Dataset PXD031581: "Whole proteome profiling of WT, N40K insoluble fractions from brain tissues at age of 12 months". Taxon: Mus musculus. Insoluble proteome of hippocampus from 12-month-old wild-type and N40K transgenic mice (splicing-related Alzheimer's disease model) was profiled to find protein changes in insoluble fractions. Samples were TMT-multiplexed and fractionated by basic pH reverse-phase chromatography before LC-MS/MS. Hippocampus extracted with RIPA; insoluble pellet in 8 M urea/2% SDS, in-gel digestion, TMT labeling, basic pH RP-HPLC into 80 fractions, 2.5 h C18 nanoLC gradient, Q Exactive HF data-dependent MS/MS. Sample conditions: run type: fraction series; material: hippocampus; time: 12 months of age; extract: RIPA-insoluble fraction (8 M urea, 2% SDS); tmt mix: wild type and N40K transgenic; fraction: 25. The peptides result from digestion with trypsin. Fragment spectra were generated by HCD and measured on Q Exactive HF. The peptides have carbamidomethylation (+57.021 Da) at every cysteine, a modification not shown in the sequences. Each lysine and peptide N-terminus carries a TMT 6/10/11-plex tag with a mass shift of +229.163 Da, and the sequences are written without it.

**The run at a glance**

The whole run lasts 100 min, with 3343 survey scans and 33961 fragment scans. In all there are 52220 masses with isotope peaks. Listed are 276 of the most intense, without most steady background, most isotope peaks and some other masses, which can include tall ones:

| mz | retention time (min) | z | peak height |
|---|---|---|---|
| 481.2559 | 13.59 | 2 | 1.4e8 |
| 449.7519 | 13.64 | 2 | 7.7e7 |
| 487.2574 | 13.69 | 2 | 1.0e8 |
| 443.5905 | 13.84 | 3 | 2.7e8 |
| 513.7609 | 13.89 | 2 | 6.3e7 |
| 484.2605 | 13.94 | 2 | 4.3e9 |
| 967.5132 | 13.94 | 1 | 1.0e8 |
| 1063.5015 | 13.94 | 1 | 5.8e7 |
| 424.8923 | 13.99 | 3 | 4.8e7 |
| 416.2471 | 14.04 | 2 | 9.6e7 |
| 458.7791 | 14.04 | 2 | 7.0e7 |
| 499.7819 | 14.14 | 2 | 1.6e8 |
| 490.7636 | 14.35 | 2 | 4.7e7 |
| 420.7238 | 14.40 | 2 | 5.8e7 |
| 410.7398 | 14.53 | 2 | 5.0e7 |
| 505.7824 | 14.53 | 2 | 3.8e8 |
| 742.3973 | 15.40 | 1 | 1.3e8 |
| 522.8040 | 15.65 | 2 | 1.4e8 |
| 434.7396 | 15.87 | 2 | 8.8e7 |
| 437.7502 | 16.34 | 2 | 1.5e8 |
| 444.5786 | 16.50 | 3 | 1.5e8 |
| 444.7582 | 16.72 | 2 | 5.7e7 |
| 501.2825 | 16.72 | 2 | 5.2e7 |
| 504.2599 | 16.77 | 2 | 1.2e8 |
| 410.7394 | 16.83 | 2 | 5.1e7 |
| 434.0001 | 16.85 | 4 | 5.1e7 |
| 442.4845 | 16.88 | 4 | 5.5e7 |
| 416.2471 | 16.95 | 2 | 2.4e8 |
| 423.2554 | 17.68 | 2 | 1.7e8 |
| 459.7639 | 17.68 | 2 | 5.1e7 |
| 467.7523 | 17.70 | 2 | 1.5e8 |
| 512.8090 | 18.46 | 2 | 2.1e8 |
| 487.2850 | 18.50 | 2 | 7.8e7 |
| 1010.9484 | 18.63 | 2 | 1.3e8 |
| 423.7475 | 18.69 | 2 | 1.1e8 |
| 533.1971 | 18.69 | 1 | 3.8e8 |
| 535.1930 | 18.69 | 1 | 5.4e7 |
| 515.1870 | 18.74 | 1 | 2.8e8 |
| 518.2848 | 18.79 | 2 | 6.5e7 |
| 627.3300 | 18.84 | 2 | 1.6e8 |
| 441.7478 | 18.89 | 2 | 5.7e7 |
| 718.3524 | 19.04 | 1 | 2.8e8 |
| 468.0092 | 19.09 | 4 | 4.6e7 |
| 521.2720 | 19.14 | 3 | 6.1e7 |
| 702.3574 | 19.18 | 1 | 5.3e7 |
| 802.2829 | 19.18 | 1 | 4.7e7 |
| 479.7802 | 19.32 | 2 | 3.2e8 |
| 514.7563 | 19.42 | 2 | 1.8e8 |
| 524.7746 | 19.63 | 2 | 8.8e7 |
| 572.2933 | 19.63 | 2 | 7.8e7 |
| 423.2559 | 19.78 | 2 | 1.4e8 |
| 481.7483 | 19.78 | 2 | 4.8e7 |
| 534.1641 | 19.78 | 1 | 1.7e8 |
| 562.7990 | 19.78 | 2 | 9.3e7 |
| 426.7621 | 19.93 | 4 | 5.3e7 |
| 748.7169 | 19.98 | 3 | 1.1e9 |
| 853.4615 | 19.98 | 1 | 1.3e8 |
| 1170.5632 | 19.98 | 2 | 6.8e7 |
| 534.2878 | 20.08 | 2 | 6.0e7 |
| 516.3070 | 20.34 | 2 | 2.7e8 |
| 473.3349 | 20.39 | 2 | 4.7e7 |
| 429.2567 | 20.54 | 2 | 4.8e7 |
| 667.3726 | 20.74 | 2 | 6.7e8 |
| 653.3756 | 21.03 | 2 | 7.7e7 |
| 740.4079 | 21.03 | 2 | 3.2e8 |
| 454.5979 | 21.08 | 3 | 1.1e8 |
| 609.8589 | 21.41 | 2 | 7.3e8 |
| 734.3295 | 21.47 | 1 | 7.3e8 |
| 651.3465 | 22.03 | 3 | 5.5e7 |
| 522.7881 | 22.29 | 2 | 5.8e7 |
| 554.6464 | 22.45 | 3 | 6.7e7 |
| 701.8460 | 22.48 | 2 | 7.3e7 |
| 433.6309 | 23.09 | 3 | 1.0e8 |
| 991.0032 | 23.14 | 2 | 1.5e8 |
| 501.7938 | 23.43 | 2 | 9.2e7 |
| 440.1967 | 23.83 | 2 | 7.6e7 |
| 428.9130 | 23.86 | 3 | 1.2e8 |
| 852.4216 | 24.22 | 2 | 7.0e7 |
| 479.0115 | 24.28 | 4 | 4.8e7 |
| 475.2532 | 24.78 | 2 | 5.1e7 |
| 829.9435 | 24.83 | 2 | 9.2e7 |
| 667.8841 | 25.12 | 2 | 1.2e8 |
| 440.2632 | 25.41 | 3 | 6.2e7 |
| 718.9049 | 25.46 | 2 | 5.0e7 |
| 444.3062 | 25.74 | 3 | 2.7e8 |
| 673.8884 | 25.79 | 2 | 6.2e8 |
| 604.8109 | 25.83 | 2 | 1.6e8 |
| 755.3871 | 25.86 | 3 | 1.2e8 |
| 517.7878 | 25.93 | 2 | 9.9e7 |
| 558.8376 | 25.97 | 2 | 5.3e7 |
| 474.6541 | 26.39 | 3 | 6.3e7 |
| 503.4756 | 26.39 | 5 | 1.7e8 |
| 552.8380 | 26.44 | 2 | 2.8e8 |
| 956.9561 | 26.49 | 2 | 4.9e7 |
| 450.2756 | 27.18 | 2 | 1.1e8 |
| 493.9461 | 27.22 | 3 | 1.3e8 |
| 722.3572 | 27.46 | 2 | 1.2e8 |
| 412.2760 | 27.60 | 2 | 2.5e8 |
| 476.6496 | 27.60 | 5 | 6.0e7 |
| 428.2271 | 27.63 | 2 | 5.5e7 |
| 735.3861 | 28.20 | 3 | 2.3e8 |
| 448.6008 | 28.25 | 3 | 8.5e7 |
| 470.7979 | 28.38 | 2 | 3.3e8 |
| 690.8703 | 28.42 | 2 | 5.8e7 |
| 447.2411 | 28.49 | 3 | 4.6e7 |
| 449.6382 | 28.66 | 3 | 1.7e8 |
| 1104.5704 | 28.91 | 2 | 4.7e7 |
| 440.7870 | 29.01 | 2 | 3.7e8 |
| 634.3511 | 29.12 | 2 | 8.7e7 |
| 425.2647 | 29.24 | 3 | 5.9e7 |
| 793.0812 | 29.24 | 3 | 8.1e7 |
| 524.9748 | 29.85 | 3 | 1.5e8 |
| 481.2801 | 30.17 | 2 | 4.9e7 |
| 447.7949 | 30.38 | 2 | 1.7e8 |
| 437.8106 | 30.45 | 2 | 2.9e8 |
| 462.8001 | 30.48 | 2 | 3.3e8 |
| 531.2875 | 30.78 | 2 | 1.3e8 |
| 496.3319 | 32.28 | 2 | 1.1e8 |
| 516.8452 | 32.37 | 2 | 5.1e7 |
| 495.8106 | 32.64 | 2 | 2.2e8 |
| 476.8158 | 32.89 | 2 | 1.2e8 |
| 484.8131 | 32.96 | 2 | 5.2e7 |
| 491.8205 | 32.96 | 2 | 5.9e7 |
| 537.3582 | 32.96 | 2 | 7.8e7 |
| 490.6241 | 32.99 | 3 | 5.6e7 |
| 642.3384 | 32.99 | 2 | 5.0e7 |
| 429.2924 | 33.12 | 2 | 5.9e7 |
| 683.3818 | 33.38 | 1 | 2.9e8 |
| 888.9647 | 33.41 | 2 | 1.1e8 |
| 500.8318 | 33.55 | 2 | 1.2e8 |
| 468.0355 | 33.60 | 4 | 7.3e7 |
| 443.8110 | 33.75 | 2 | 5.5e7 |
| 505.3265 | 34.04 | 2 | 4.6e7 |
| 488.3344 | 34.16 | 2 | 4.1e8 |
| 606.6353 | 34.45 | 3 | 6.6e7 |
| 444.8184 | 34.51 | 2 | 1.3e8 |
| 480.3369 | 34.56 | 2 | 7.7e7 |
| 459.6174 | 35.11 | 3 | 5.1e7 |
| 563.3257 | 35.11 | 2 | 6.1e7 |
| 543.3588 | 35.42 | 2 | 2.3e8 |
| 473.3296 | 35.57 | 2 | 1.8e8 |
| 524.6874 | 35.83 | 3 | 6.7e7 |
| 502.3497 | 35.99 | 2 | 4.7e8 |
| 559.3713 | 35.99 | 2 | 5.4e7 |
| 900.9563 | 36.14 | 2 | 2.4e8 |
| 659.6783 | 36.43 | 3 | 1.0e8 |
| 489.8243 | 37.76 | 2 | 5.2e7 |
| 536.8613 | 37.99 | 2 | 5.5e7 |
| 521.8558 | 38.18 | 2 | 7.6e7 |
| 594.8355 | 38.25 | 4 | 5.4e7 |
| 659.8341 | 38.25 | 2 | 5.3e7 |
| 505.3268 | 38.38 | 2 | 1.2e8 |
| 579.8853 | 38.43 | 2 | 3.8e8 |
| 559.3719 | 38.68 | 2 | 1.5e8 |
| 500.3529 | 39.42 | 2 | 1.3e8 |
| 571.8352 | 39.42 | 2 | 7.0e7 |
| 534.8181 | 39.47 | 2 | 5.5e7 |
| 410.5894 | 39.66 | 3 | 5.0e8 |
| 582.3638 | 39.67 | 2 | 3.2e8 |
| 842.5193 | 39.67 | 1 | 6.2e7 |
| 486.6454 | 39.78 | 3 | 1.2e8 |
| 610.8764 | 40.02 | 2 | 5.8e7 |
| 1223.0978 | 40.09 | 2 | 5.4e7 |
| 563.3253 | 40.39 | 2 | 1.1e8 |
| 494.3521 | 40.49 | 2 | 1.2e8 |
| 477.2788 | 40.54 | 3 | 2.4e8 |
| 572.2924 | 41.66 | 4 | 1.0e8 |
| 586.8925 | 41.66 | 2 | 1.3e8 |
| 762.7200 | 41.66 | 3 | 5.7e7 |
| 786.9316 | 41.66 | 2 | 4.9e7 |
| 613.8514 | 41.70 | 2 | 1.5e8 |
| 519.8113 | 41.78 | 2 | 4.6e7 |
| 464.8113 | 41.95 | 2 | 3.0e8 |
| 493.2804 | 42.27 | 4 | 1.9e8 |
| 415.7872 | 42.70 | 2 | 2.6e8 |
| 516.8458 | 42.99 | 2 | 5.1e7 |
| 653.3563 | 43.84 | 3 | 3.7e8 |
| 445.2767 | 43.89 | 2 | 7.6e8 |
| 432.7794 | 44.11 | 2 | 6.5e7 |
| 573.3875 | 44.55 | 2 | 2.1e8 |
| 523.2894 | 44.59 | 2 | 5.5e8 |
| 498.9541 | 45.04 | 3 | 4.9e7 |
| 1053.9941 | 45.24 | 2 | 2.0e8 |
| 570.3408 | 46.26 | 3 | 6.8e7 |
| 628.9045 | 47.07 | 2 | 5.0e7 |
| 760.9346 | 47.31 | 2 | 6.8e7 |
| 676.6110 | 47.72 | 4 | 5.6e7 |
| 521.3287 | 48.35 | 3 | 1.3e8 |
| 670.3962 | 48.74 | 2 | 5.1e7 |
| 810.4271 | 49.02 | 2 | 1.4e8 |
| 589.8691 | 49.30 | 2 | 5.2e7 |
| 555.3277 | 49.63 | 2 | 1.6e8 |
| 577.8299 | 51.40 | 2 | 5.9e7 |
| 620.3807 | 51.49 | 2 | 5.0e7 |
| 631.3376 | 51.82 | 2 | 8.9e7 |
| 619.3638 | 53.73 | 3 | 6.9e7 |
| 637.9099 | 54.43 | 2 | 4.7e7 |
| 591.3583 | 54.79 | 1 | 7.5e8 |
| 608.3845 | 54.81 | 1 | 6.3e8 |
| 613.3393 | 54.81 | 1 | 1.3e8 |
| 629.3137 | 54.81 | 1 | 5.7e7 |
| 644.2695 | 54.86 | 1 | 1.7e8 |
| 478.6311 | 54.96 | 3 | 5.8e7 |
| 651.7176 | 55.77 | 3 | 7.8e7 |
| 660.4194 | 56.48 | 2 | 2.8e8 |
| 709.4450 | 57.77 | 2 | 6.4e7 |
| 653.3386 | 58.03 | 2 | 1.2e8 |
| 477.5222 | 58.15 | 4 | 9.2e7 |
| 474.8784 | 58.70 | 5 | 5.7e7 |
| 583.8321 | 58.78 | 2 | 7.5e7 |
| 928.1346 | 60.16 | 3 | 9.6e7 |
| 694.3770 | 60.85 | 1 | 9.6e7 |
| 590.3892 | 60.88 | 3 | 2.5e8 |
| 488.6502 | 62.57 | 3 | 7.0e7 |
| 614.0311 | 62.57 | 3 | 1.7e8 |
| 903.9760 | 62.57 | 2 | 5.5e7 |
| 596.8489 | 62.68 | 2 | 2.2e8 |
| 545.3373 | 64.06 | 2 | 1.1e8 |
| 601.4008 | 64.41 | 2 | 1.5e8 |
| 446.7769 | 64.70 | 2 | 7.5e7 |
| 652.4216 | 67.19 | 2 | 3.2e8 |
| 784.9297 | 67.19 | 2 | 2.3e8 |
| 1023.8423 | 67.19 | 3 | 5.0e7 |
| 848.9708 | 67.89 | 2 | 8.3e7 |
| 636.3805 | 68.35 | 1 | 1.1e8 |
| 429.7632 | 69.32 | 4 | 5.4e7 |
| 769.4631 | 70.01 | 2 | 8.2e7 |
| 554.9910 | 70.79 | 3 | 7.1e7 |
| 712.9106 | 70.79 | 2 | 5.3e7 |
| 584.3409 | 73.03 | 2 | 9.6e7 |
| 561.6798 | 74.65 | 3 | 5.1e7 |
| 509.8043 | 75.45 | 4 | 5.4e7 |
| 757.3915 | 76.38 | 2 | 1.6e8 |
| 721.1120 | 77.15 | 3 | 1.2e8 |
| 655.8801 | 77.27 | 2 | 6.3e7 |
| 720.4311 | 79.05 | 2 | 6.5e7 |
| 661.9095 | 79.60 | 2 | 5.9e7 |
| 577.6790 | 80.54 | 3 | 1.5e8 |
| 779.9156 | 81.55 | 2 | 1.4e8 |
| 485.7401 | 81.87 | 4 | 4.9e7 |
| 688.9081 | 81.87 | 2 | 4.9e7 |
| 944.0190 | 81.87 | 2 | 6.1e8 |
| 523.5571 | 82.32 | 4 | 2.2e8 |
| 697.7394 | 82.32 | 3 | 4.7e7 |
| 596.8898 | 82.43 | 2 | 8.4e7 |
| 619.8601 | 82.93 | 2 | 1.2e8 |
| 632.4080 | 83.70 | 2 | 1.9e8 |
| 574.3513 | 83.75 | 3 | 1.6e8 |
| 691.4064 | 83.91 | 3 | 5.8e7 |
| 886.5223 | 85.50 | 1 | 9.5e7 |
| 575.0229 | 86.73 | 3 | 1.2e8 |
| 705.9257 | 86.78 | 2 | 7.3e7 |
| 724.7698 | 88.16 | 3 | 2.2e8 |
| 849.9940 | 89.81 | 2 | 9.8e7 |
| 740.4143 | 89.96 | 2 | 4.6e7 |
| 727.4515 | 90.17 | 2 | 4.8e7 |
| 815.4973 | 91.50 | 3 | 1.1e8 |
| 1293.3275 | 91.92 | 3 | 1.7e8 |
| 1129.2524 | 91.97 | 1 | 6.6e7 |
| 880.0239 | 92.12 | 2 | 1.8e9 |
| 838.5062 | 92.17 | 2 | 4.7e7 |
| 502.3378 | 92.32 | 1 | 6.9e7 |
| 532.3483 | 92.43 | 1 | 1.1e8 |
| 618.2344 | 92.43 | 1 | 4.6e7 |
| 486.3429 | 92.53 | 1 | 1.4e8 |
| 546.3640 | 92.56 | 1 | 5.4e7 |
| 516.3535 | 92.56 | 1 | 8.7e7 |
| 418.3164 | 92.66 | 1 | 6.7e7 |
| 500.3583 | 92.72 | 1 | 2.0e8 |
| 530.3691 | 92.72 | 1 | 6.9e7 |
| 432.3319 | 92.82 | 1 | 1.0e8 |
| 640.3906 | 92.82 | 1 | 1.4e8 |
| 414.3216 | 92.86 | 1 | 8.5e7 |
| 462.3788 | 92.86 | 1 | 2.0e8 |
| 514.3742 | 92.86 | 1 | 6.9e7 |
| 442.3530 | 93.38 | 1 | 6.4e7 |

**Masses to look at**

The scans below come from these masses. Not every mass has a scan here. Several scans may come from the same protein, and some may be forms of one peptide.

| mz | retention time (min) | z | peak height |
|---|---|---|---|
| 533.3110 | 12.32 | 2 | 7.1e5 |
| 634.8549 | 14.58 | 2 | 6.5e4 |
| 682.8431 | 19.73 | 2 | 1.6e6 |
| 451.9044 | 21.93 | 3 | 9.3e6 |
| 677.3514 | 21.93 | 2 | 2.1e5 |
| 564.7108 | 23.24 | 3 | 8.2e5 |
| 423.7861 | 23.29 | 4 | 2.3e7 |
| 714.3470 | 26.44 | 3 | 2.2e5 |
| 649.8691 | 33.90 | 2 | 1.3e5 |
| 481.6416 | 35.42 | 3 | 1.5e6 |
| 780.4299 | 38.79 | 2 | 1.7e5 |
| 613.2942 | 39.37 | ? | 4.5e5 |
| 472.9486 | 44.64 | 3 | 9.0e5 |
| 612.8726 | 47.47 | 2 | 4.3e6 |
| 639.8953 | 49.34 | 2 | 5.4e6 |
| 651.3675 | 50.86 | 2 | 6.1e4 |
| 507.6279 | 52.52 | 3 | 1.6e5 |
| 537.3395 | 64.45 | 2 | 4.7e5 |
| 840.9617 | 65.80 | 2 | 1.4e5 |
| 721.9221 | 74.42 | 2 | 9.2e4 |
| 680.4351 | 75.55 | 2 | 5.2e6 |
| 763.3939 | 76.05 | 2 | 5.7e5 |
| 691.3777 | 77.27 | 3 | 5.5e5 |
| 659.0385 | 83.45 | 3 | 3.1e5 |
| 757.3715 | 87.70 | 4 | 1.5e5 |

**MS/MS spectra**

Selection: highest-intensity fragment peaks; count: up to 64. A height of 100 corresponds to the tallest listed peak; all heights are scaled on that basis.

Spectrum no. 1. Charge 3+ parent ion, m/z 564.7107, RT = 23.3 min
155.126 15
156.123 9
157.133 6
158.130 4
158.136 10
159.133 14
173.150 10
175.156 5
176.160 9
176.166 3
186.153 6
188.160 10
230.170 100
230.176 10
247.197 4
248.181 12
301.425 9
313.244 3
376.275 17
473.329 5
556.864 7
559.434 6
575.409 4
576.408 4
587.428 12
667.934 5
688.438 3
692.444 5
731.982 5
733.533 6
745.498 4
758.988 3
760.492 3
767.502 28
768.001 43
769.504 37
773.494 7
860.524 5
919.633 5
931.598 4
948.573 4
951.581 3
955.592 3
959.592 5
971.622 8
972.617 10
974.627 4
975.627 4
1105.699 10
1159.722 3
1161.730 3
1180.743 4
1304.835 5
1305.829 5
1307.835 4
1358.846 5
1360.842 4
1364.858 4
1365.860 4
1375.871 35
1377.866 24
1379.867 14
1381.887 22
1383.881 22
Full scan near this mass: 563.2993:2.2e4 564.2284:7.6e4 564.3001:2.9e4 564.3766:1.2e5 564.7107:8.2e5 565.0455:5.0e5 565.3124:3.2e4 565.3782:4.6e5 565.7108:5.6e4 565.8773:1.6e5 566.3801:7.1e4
Plausible peptides:
* KGESVKK - good
Annotated peaks: 230.170 intact tag, 376.275 y1, 587.428 b1, 1105.699 y6, 773.494 b3, 733.533 y2, 559.434 a1, 959.592 b5, 860.524 b4, 919.633 y4, 931.598 a5, 745.498 a3

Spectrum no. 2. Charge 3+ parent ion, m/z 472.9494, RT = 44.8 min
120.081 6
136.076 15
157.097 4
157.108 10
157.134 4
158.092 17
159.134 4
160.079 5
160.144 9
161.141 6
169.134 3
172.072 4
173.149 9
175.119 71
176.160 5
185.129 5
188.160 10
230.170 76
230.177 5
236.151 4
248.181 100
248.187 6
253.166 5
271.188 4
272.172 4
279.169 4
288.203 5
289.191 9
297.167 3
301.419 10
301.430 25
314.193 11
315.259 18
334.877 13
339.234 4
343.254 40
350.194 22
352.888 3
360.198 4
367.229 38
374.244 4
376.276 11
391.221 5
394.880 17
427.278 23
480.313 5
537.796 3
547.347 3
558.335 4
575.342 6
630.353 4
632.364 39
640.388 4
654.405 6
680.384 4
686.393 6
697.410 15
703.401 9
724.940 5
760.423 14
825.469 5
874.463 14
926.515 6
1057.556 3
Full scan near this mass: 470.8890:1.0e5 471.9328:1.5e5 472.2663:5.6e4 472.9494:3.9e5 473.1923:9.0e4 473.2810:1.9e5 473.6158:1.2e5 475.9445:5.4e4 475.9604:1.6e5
Plausible peptides:
* LMTGAGNVLRR - firm
Annotated peaks: 230.170 intact tag, 175.119 y1, 343.254 b1, 632.364 b4, 427.278 y3-NH3, 315.259 a1, 158.092 y1-NH3, 697.410 y6-NH3, 760.423 b6, 874.463 b7, 314.193 y2-NH3, 157.108 y1-H2O, 703.401 b5, 926.515 y9-NH3, 575.342 b3, 825.469 y8-NH3, 640.388 y5-NH3, 1057.556 y10-NH3, 547.347 a3, 537.796 y10++

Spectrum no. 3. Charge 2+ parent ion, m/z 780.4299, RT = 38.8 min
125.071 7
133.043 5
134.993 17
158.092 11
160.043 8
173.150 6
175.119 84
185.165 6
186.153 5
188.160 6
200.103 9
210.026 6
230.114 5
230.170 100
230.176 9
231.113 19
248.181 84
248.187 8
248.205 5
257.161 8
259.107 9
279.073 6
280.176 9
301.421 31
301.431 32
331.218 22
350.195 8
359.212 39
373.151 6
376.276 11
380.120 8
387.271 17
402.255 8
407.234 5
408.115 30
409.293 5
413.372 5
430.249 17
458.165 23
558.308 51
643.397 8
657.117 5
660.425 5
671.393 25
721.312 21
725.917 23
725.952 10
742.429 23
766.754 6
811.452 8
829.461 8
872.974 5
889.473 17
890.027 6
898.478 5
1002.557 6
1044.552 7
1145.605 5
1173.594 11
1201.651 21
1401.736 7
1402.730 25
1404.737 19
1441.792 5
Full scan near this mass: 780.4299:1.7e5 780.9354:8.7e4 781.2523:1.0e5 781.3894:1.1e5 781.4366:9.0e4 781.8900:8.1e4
Plausible peptides:
* EAQLASSQEIVR - good
Annotated peaks: 230.170 intact tag, 175.119 y1, 558.308 b3, 359.212 b1, 671.393 b4, 742.429 b5, 331.218 a1, 1201.651 y11, 430.249 b2, 387.271 y3, 889.473 y8, 158.092 y1-NH3, 1173.594 b9, 643.397 a4, 257.161 y2-NH3, 402.255 a2, 829.461 b6, 811.452 b6-H2O, 1044.552 b8, 1002.557 y9, 898.478 b7-H2O, 1145.605 a9

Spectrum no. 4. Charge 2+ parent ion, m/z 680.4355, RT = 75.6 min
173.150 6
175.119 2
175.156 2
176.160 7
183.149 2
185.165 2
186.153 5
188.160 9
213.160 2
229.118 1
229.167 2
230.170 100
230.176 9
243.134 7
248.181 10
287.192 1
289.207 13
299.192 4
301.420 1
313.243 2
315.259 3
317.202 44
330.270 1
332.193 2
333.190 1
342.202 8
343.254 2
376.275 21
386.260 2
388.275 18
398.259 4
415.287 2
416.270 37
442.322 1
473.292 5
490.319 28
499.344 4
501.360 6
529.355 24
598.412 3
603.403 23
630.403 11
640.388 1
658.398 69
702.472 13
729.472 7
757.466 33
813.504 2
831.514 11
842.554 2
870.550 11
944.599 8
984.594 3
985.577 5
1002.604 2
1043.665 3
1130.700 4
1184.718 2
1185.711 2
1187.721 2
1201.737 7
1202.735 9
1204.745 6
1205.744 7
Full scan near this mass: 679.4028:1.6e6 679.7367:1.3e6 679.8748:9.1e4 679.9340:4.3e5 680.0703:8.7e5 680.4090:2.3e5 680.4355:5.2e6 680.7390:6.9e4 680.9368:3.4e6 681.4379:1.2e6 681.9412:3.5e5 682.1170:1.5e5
Plausible peptides:
* SVLEVINK - firm
Annotated peaks: 230.170 intact tag, 658.398 b4, 317.202 b1, 416.270 b2, 757.466 b5, 490.319 y2, 529.355 b3, 603.403 y3, 376.275 y1, 388.275 a2, 702.472 y4, 289.207 a1, 630.403 a4, 831.514 y5, 870.550 b6, 944.599 y6, 342.202 internal VLE, 243.134 internal LE, 729.472 a5, 501.360 a3, 473.292 y2-NH3, 398.259 b2-H2O, 984.594 b7, 1043.665 y7, 185.165 internal VL-CO, 213.160 internal VL, 842.554 a6, 813.504 y5-H2O, 229.118 internal EV, 640.388 b4-H2O

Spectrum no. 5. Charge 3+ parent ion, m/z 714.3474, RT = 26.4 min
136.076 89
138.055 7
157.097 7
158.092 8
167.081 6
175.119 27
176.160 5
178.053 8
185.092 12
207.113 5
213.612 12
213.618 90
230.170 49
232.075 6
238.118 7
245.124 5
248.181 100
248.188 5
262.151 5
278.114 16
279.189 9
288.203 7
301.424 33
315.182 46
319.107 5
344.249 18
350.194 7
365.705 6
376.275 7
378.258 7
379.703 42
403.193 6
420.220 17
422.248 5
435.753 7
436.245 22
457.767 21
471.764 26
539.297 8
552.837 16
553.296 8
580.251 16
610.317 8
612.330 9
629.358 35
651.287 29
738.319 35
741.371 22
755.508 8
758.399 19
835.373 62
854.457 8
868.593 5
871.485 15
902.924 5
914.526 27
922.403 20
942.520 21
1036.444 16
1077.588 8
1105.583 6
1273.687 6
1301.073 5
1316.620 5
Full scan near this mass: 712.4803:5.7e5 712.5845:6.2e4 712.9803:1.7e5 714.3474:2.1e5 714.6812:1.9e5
Plausible peptides:
* RAGDELAYNSPSACASSR - firm
Annotated peaks: 136.076 imm(Y), 835.373 y8, 230.170 intact tag, 315.182 b4++, 379.703 b5++, 629.358 b4, 738.319 y7, 651.287 y6, 914.526 a7, 175.119 y1, 471.764 b7++, 741.371 b5-NH3, 436.245 b6++, 942.520 b7, 922.403 y9, 758.399 b5, 420.220 y4, 278.114 internal YN, 580.251 y5, 1036.444 y10, 871.485 b6, 185.092 internal SP, 612.330 b4-NH3, 553.296 b8++, 854.457 b6-NH3, 158.092 y1-NH3, 1077.588 a8, 610.317 b9++, 157.097 internal SP-CO, 403.193 y4-NH3, 1105.583 b8, 232.075 internal AC, 167.081 internal SP-H2O, 262.151 y2, 245.124 y2-NH3, 319.107 internal SAC

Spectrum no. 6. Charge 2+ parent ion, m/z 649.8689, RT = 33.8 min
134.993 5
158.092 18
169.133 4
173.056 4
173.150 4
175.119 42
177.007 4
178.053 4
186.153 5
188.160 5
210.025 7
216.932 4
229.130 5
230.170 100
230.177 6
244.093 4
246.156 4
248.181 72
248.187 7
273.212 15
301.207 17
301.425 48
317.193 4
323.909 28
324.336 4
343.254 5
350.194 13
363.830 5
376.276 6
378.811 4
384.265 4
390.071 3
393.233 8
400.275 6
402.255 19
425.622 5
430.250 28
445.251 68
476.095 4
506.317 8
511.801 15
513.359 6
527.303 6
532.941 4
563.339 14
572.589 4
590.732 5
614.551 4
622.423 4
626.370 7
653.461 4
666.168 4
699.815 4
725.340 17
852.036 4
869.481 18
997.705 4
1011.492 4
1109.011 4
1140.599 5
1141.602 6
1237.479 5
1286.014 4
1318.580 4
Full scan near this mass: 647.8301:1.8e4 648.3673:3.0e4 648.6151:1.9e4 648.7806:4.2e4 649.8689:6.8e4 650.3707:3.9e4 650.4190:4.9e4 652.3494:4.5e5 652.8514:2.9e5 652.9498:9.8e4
Plausible peptides:
* AEPVLDGAAAR - good
Annotated peaks: 230.170 intact tag, 445.251 y5, 175.119 y1, 430.250 b2, 402.255 a2, 869.481 y9, 158.092 y1-NH3, 301.207 b1, 273.212 a1, 626.370 b4, 527.303 b3, 229.130 y2-NH3, 244.093 internal DGA, 246.156 y2, 317.193 y3

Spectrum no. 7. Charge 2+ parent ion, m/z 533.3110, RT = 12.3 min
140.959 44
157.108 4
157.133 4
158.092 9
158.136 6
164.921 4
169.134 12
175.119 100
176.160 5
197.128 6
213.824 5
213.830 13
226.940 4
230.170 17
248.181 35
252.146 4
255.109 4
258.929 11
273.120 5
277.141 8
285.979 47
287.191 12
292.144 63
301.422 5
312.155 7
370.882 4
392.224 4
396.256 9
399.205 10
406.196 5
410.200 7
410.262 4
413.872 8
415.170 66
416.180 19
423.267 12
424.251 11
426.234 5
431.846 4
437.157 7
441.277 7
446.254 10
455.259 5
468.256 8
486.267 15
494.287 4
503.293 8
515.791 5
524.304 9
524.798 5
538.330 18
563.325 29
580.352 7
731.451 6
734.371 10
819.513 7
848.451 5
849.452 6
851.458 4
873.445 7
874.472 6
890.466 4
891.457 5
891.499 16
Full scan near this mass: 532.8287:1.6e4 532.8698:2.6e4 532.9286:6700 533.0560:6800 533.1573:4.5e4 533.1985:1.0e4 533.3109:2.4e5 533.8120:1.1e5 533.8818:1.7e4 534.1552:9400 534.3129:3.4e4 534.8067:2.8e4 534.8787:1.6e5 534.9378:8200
Plausible peptides:
* GHRPVDR - fair
Annotated peaks: 175.119 y1, 563.325 b3-NH3, 230.170 intact tag, 891.499 b6, 486.267 y4, 287.191 b1, 424.251 b2, 446.254 b6++, 396.256 a2, 158.092 y1-NH3, 524.304 precursor-H2O++, 468.256 y4-H2O, 312.155 internal PVD, 580.352 b3, 874.472 b6-NH3, 273.120 y2-NH3, 524.798 precursor-NH3++, 157.108 y1-H2O

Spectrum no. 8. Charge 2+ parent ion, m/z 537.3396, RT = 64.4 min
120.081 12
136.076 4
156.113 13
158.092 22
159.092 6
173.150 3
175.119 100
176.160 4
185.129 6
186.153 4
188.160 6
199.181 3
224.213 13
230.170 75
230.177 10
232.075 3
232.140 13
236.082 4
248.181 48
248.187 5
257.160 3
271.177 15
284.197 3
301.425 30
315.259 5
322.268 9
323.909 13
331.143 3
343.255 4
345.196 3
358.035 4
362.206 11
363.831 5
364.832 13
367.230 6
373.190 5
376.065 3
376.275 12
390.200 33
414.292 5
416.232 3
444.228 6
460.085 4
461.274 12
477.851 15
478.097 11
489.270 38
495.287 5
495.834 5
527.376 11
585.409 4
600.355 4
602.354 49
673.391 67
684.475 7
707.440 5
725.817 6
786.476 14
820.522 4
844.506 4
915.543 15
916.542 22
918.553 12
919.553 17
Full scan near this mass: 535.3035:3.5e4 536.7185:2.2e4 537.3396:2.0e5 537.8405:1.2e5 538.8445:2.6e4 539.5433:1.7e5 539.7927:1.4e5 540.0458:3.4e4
Plausible peptides:
* CVIAIIR - firm
Annotated peaks: 175.119 y1, 230.170 intact tag, 673.391 b4, 602.354 b3, 489.270 b2, 390.200 b1, 158.092 y1-NH3, 271.177 y2-NH3, 786.476 b5, 461.274 a2, 362.206 a1, 684.475 y6, 185.129 internal IA, 585.409 y5, 284.197 internal VIA

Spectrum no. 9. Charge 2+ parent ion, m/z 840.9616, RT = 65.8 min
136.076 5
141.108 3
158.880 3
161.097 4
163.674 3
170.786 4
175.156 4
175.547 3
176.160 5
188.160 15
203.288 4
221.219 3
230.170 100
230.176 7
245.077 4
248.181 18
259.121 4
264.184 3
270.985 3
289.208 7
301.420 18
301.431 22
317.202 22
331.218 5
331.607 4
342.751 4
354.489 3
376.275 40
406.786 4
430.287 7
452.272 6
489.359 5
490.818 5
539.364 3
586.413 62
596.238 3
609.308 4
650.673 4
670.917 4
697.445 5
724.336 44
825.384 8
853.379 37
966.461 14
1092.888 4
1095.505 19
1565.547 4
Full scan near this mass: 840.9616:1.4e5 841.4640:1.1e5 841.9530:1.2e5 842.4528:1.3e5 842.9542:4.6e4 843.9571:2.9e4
Plausible peptides:
* SYEDELEPLK - firm
Annotated peaks: 230.170 intact tag, 586.413 y3, 724.336 b4, 376.275 y1, 853.379 b5, 317.202 b1, 1095.505 b7, 966.461 b6, 825.384 a5, 289.208 a1, 452.272 a2, 697.445 y4-H2O, 489.359 y2, 136.076 imm(Y), 609.308 b3, 245.077 internal ED

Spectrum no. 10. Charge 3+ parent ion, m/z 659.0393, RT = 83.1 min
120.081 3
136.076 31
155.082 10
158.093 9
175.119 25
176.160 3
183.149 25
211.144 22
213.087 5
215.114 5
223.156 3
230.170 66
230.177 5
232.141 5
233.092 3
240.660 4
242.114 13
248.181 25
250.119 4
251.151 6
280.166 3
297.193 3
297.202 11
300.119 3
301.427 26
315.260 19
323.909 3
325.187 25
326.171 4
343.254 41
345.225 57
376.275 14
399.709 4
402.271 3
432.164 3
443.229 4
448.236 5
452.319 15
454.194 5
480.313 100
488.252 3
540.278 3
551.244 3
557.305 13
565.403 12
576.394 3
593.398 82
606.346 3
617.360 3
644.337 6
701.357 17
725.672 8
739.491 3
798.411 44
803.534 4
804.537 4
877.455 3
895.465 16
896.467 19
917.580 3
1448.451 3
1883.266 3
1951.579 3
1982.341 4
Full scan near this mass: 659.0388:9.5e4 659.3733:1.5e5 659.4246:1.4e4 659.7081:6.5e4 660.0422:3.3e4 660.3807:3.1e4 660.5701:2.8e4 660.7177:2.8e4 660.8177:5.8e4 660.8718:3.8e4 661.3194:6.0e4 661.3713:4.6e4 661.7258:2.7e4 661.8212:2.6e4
Plausible peptides:
* IHLPLNYPPGSPDLGR - firm
Annotated peaks: 480.313 b2, 593.398 b3, 230.170 intact tag, 345.225 y3, 798.411 y8, 343.254 b1, 136.076 imm(Y), 175.119 y1, 183.149 internal LP-CO, 325.187 internal PLN, 211.144 internal LP, 315.260 a1, 896.467 y9 isotope, 701.357 y7, 895.465 y9, 452.319 a2, 557.305 y5, 242.114 internal PGS, 565.403 a3, 297.202 b3++, 155.082 internal PG, 158.093 y1-NH3, 251.151 internal HL, 644.337 y6, 448.236 y9++, 213.087 internal PD, 215.114 y2-NH3, 232.141 y2, 454.194 internal PGSPD, 443.229 y4-NH3, 804.537 b5 isotope, 803.534 b5, 240.660 b2++, 326.171 internal PDL, 399.709 y8++, 488.252 internal PLNY, 402.271 b5++, 540.278 y5-NH3, 917.580 b6, 223.156 internal HL-CO, 877.455 y9-H2O, 300.119 internal SPD, 551.244 internal PPGSPD

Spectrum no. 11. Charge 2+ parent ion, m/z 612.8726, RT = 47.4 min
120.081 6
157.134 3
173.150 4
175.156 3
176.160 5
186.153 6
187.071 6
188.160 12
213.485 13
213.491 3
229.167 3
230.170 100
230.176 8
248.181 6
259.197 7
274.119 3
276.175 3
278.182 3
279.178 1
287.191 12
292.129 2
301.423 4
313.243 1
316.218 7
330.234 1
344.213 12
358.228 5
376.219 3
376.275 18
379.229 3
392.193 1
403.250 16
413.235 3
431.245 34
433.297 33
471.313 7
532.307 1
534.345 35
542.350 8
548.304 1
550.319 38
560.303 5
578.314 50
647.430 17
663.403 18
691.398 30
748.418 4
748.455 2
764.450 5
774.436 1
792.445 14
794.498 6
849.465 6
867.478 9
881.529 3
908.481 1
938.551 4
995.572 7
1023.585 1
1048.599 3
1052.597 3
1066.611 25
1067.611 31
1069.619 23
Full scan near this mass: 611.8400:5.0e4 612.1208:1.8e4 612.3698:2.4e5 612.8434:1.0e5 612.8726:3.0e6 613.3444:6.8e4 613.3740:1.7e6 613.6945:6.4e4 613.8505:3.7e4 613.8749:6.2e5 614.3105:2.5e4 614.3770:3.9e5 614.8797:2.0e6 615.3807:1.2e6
Plausible peptides:
* GGSFLTGK - firm
Annotated peaks: 230.170 intact tag, 578.314 b4, 550.319 a4, 534.345 y3, 431.245 b3, 433.297 y2, 691.398 b5, 376.275 y1, 663.403 a5, 647.430 y4, 403.250 a3, 792.445 b6, 344.213 b2, 287.191 b1, 316.218 a2, 259.197 a1, 120.081 imm(F), 849.465 b7, 794.498 y5, 764.450 a6, 560.303 b4-H2O, 938.551 y7, 881.529 y6, 413.235 b3-H2O, 274.119 internal GSF-H2O, 292.129 internal GSF, 774.436 b6-H2O

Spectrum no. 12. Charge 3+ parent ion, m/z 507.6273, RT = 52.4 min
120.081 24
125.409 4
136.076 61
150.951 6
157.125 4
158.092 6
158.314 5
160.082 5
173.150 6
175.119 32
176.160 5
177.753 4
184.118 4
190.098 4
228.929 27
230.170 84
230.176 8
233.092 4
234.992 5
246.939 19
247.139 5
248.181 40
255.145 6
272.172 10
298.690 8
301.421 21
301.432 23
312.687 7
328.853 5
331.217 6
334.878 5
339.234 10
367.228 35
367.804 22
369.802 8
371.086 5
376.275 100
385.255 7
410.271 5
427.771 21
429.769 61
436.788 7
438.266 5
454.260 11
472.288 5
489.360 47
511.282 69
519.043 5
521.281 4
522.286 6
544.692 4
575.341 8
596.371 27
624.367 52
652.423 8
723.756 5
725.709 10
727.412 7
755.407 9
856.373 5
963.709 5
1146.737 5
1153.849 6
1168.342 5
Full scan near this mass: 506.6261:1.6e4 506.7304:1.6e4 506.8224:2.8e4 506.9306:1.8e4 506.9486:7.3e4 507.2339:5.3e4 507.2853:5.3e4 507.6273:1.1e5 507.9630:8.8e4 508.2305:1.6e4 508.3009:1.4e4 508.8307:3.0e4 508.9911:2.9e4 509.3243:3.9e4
Plausible peptides:
* HSGLMNYIK - firm
Annotated peaks: 376.275 y1, 230.170 intact tag, 511.282 b3, 136.076 imm(Y), 624.367 b4, 489.360 y2, 367.228 b1, 596.371 a4, 454.260 b2, 339.234 a1, 755.407 b5, 652.423 y3, 727.412 a5, 312.687 b4++, 247.139 b3-H2O++, 184.118 b1++

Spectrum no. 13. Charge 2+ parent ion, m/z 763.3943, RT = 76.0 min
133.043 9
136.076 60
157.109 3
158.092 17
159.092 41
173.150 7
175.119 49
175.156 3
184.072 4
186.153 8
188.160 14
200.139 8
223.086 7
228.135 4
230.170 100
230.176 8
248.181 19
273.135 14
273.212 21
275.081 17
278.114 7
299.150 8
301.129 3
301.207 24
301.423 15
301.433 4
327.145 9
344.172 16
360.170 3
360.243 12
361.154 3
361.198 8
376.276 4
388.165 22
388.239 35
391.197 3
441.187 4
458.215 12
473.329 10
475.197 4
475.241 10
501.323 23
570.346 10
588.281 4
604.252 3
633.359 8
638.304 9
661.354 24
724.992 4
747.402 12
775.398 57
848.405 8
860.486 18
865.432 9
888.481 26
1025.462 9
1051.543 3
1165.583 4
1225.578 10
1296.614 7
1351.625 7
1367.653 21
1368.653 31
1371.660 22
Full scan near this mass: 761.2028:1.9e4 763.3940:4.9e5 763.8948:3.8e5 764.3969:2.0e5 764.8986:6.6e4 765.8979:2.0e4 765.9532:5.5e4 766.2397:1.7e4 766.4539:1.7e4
Plausible peptides:
* ASLCNLYNWR - firm
Annotated peaks: 230.170 intact tag, 136.076 imm(Y), 775.398 b5, 175.119 y1, 159.092 imm(W), 388.239 b2, 888.481 b6, 301.207 b1, 661.354 b4, 501.323 b3, 388.165 internal LCN, 273.212 a1, 860.486 a6, 158.092 y1-NH3, 275.081 internal CN, 344.172 y2-NH3, 273.135 internal NW-CO, 747.402 a5, 458.215 y3-NH3, 360.243 a2, 475.241 y3, 473.329 a3, 1225.578 y9, 1025.462 y7, 133.043 imm(C(cam)), 865.432 y6, 638.304 y4, 361.198 y2, 633.359 a4, 848.405 y6-NH3, 200.139 internal NL-CO, 278.114 internal YN, 475.197 internal SLCN, 1165.583 b8, 228.135 internal NL, 301.129 internal NW, 391.197 internal NLY, 361.154 internal SLC, 1051.543 b7, 157.109 y1-H2O

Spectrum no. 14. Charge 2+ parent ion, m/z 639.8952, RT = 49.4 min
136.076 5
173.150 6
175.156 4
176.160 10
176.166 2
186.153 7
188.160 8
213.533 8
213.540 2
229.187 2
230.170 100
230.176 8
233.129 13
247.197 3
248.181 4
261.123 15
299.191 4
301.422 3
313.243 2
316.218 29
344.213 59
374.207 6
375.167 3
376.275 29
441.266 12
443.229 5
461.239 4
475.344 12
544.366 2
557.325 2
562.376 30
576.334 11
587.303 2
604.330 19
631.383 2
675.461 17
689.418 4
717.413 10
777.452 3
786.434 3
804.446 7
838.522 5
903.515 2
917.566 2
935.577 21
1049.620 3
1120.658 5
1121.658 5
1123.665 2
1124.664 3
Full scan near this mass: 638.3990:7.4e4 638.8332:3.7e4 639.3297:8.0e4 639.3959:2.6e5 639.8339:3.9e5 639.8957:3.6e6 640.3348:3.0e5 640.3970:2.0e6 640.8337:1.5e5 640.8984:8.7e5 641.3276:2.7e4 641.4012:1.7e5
Plausible peptides:
* NPYLSVK - firm
Annotated peaks: 230.170 intact tag, 344.213 b1, 562.376 y3, 316.218 a1, 376.275 y1, 935.577 y6, 604.330 b3, 675.461 y4, 261.123 internal PY, 233.129 internal PY-CO, 475.344 y2, 441.266 b2, 576.334 a3, 717.413 b4, 804.446 b5, 374.207 internal PYL, 838.522 y5, 136.076 imm(Y), 461.239 internal PYLS, 689.418 a4, 786.434 b5-H2O, 587.303 b3-NH3, 631.383 precursor-NH3++, 903.515 b6, 544.366 y3-H2O, 917.566 y6-H2O

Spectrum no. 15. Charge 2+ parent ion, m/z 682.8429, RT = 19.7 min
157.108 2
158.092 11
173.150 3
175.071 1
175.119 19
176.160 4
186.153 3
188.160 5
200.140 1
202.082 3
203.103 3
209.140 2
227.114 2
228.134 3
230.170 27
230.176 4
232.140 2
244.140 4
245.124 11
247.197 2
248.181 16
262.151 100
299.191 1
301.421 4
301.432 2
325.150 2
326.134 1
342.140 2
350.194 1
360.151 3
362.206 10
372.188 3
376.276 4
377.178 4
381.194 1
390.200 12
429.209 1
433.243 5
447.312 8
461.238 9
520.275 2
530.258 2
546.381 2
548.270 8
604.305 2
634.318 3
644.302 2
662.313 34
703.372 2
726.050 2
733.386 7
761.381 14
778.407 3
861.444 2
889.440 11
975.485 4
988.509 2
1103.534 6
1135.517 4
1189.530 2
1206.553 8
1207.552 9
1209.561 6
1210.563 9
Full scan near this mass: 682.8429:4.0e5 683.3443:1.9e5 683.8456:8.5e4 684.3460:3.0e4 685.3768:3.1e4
Plausible peptides:
* CASNVQVDSR - firm
Annotated peaks: 262.151 y2, 662.313 b4, 230.170 intact tag, 175.119 y1, 761.381 b5, 390.200 b1, 158.092 y1-NH3, 889.440 b6, 245.124 y2-NH3, 362.206 a1, 461.238 b2, 548.270 b3, 733.386 a5, 1103.534 b8, 433.243 a2, 975.485 y9, 244.140 y2-H2O, 377.178 y3, 634.318 a4, 202.082 internal SN, 228.134 internal VQ, 372.188 internal ASNV, 360.151 y3-NH3, 520.275 a3, 157.108 y1-H2O, 604.305 y5, 530.258 b3-H2O, 644.302 b4-H2O, 861.444 a6, 703.372 y6, 988.509 b7, 200.140 internal VQ-CO, 429.209 internal SNVQ

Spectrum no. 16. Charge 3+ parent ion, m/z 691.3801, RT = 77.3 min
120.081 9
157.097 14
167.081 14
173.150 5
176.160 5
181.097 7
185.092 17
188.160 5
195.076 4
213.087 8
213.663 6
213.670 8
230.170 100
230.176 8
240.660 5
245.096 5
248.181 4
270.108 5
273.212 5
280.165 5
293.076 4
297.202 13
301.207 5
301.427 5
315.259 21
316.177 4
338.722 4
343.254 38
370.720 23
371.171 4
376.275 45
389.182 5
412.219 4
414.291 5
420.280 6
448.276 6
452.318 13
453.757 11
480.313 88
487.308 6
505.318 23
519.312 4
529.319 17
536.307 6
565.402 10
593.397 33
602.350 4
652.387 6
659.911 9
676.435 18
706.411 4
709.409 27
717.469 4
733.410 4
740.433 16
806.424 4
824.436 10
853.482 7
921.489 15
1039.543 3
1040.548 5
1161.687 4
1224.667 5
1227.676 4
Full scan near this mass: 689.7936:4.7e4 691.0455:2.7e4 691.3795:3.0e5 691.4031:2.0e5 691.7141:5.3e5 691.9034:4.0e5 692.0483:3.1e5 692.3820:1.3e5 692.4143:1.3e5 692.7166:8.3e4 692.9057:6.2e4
Plausible peptides:
* IHIM[Oxidation]PSLNPDGFEK - firm
Annotated peaks: 230.170 intact tag, 480.313 b2, 376.275 y1, 343.254 b1, 593.397 b3, 709.409 y4, 370.720 b4++, 505.318 y2, 315.259 a1, 676.435 b4-CH4SO, 185.092 internal PS, 740.433 b4, 921.489 y6, 167.081 internal PS-H2O, 157.097 internal PS-CO, 452.318 a2, 297.202 b3++, 453.757 b6-H2O++, 824.436 y5, 565.402 a3, 120.081 imm(F), 213.087 internal PD, 652.387 y3, 487.308 y2-H2O, 270.108 internal PDG, 240.660 b2++, 245.096 internal M[Oxidation]P, 412.219 internal PSLN, 806.424 y5-H2O

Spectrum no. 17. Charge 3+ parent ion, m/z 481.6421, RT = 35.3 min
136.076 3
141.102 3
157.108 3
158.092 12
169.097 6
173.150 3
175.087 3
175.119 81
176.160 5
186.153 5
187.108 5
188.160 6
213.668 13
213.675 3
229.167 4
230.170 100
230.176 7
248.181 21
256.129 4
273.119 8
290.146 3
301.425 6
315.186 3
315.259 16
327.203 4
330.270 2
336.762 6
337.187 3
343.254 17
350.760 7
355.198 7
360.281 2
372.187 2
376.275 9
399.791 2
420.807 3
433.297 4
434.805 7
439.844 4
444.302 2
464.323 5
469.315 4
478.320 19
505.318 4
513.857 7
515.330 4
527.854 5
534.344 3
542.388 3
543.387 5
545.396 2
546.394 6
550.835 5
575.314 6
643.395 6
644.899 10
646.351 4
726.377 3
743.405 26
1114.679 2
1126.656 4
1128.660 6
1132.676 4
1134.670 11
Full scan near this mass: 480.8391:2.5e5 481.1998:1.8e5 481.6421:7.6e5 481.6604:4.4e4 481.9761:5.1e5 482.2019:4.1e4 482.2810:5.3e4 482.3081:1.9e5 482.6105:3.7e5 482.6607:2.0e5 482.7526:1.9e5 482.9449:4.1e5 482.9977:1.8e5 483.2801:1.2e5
Plausible peptides:
* IKPASVVDR - firm
Annotated peaks: 230.170 intact tag, 175.119 y1, 743.405 y7, 478.320 b5++, 343.254 b1, 315.259 a1, 158.092 y1-NH3, 273.119 y2-NH3, 355.198 internal PASV, 434.805 b4++, 350.760 b2++, 575.314 y5, 169.097 internal PA, 527.854 b6++, 550.835 y8++, 187.108 internal SV, 469.315 b5-H2O++, 256.129 internal PAS, 646.351 y6, 157.108 y1-H2O, 141.102 internal PA-CO, 726.377 y7-NH3, 290.146 y2, 372.187 y3-NH3

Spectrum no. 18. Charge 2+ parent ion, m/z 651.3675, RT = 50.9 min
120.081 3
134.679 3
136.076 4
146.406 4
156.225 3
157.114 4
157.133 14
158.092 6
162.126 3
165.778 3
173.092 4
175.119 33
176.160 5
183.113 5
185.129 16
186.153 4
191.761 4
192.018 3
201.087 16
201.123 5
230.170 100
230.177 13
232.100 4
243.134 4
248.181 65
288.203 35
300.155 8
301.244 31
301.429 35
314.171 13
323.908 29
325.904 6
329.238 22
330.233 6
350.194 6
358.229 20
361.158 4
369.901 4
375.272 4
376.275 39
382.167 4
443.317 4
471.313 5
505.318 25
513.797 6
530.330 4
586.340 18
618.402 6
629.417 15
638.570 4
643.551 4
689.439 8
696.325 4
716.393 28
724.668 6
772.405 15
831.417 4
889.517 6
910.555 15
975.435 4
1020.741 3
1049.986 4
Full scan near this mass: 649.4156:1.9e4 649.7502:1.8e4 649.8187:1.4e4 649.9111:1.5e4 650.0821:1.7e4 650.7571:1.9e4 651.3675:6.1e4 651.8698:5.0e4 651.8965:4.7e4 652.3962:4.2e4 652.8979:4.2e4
Plausible peptides:
* QLDGEIELR - firm
Annotated peaks: 230.170 intact tag, 288.203 y2, 175.119 y1, 716.393 y6, 358.229 b1, 586.340 b3, 772.405 b5, 300.155 internal GEI, 158.092 y1-NH3, 330.233 a1, 471.313 b2, 530.330 y4, 443.317 a2, 831.417 y7

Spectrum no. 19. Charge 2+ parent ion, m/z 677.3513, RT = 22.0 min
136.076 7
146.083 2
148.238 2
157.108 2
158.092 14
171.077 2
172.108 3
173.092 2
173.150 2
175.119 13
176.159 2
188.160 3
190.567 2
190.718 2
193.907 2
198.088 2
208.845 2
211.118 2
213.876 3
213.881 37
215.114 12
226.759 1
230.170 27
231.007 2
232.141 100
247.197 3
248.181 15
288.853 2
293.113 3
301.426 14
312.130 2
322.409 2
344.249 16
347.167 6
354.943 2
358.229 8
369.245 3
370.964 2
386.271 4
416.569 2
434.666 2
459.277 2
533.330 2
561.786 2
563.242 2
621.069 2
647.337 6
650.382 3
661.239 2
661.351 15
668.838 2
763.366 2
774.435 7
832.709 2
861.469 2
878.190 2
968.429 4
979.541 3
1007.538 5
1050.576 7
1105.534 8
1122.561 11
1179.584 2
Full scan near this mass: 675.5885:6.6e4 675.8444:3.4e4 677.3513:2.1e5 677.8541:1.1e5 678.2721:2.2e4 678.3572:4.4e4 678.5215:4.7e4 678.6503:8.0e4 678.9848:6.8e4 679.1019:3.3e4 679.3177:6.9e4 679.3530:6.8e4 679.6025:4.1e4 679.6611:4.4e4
Plausible peptides:
* RYELSEDGR - firm
Annotated peaks: 232.141 y2, 230.170 intact tag, 661.351 b3-NH3, 158.092 y1-NH3, 175.119 y1, 215.114 y2-NH3, 1122.561 b7, 1105.534 b7-NH3, 774.435 b4-NH3, 136.076 imm(Y), 347.167 y3, 1007.538 b6, 968.429 y8, 386.271 b1, 979.541 a6, 293.113 internal YE, 650.382 a3, 157.108 y1-H2O, 861.469 b5-NH3, 1179.584 b8, 563.242 y5, 668.838 precursor-NH3++, 561.786 b7++

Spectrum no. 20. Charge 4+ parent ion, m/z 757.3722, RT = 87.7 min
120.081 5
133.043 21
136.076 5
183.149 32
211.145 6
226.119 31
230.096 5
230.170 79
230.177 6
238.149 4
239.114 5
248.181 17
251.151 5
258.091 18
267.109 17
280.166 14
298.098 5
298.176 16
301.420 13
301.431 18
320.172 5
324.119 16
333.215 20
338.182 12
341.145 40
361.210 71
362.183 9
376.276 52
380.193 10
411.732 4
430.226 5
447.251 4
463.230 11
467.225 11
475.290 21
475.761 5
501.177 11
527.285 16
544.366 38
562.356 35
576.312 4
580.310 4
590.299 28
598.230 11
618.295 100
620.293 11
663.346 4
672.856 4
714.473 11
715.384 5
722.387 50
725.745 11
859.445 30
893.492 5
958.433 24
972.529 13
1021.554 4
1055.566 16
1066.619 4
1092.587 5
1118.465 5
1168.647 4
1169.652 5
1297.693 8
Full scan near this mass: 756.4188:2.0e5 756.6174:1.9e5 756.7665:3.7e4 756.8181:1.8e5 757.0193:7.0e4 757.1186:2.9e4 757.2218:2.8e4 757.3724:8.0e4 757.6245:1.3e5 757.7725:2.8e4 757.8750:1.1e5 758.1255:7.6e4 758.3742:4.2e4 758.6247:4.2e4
Plausible peptides:
* MPCPQDCPISLHELM[Oxidation]IHCWK - good
Annotated peaks: 618.295 b3, 230.170 intact tag, 361.210 b1, 376.276 y1, 722.387 y3, 341.145 internal PQD, 562.356 y2, 859.445 y4, 590.299 a3, 958.433 b6, 133.043 imm(C(cam)), 333.215 a1, 1055.566 y6-CH4SO, 298.176 internal PIS, 280.166 internal PIS-H2O, 972.529 y5, 338.182 internal SLH, 598.230 internal PCPQD, 467.225 internal SLHE, 501.177 internal CPQD, 380.193 internal LHE, 362.183 internal LHE-H2O, 1297.693 y8-CH4SO, 1169.652 y7-CH4SO isotope, 1118.465 b7, 320.172 internal SLH-H2O, 430.226 y4++, 1168.647 y7-CH4SO

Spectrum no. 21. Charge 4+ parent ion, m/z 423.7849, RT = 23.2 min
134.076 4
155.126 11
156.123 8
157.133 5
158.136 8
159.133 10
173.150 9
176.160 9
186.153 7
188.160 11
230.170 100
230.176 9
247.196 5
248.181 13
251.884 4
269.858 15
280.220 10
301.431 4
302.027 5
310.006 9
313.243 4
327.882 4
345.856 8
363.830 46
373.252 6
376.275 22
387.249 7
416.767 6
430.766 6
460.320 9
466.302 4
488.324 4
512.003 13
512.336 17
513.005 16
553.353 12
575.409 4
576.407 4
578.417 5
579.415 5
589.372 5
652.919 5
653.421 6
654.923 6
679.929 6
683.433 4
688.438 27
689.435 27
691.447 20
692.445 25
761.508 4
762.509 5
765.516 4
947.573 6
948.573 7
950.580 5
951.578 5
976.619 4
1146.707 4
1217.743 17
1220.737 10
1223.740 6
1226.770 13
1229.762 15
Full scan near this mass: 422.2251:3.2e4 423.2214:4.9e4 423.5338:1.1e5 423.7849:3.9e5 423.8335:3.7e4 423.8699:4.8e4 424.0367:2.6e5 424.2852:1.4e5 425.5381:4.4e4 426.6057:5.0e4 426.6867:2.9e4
Plausible peptides:
* KGESVKK - good
Annotated peaks: 230.170 intact tag, 376.275 y1, 553.353 y6++, 460.320 y4++, 387.249 b3++, 430.766 b4++

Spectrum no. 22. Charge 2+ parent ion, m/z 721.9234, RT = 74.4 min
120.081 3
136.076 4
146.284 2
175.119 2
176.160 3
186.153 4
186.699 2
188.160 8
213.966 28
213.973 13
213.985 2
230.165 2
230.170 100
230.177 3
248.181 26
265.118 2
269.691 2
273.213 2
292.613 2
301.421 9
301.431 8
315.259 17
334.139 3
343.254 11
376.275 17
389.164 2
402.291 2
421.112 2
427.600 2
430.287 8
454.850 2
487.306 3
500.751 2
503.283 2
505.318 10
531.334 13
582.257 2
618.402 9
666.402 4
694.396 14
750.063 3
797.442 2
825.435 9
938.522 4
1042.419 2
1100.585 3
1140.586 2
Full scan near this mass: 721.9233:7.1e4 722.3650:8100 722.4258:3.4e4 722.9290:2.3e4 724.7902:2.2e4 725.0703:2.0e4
Plausible peptides:
* ISTYMLEK - firm
Annotated peaks: 230.170 intact tag, 315.259 a1, 376.275 y1, 694.396 b4, 531.334 b3, 343.254 b1, 505.318 y2, 825.435 b5, 618.402 y3, 430.287 b2, 136.076 imm(Y), 938.522 b6, 666.402 a4, 1100.585 y7, 487.306 y2-H2O, 402.291 a2, 797.442 a5

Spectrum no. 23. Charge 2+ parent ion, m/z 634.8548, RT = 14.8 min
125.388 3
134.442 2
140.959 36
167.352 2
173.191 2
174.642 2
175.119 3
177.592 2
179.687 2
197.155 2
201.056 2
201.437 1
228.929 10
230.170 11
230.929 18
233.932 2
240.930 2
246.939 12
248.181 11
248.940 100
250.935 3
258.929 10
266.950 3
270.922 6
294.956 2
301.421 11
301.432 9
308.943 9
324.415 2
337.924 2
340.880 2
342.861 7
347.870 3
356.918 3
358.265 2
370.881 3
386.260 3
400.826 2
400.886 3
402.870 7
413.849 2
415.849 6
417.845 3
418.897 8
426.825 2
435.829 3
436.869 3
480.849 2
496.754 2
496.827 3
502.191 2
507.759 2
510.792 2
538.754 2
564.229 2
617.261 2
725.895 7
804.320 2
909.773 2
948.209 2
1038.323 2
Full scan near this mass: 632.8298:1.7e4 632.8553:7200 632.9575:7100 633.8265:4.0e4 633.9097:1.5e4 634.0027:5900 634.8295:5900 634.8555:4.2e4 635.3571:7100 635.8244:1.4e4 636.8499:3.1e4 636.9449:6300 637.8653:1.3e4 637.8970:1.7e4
Plausible peptides: unknown

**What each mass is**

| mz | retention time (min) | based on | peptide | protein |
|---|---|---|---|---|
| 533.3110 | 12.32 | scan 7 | GHRPVDR (uncertain) | Fgb, if the peptide is right |
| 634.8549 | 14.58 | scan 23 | unknown | - |
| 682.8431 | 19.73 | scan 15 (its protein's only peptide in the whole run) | CASNVQVDSR | Tdrd3 (rests on one peptide) |
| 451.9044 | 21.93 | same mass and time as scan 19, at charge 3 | RYELSEDGR | Plcl1 |
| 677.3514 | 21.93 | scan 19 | RYELSEDGR | Plcl1 |
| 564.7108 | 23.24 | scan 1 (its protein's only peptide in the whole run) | KGESVKK | Pcbp2 (rests on one peptide) |
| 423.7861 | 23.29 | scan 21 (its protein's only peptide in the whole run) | KGESVKK | Pcbp2 (rests on one peptide) |
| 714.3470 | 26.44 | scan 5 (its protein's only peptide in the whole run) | RAGDELAYNSPSACASSR | Cacul1 (rests on one peptide) |
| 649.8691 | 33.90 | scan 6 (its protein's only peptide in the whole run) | AEPVLDGAAAR | Gpank1 (rests on one peptide) |
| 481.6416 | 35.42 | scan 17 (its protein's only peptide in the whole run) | IKPASVVDR | Grip2 (rests on one peptide) |
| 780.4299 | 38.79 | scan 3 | EAQLASSQEIVR | Rad50 |
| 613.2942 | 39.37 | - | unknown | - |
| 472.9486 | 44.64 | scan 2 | LMTGAGNVLRR | Slc8a2 |
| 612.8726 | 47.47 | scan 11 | GGSFLTGK | Wdr7 |
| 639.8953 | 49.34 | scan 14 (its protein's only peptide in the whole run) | NPYLSVK | Mrps31 (rests on one peptide) |
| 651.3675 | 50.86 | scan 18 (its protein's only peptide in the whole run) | QLDGEIELR | Cspp1 (rests on one peptide) |
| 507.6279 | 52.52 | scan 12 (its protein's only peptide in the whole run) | HSGLMNYIK | Lrch1 (rests on one peptide) |
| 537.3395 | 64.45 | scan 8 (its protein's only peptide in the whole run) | CVIAIIR | Ppip5k1 (rests on one peptide) |
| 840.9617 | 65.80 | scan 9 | SYEDELEPLK | Rad50 |
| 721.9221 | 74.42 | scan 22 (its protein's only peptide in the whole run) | ISTYMLEK | Myo16 (rests on one peptide) |
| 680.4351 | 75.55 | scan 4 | SVLEVINK | Plcl1 |
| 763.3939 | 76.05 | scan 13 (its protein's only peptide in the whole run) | ASLCNLYNWR | Aqr (rests on one peptide) |
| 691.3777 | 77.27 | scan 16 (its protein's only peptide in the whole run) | IHIM[Oxidation]PSLNPDGFEK | Cpe (rests on one peptide) |
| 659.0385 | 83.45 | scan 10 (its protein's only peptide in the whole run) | IHLPLNYPPGSPDLGR | Pcdh1 (rests on one peptide) |
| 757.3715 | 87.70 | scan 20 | MPCPQDCPISLHELM[Oxidation]IHCWK | Fyn |

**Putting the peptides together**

- Scans 3 and 9: 2 peptides of DNA repair protein RAD50 (Rad50, P70388). These scans cover residues 231-252 of its 1312 residues.
- Scans 4 and 19: 2 peptides of Inactive phospholipase C-like protein 1 (Plcl1, Q3USB7). These scans cover residues 360-368 and 471-478 of its 1096 residues.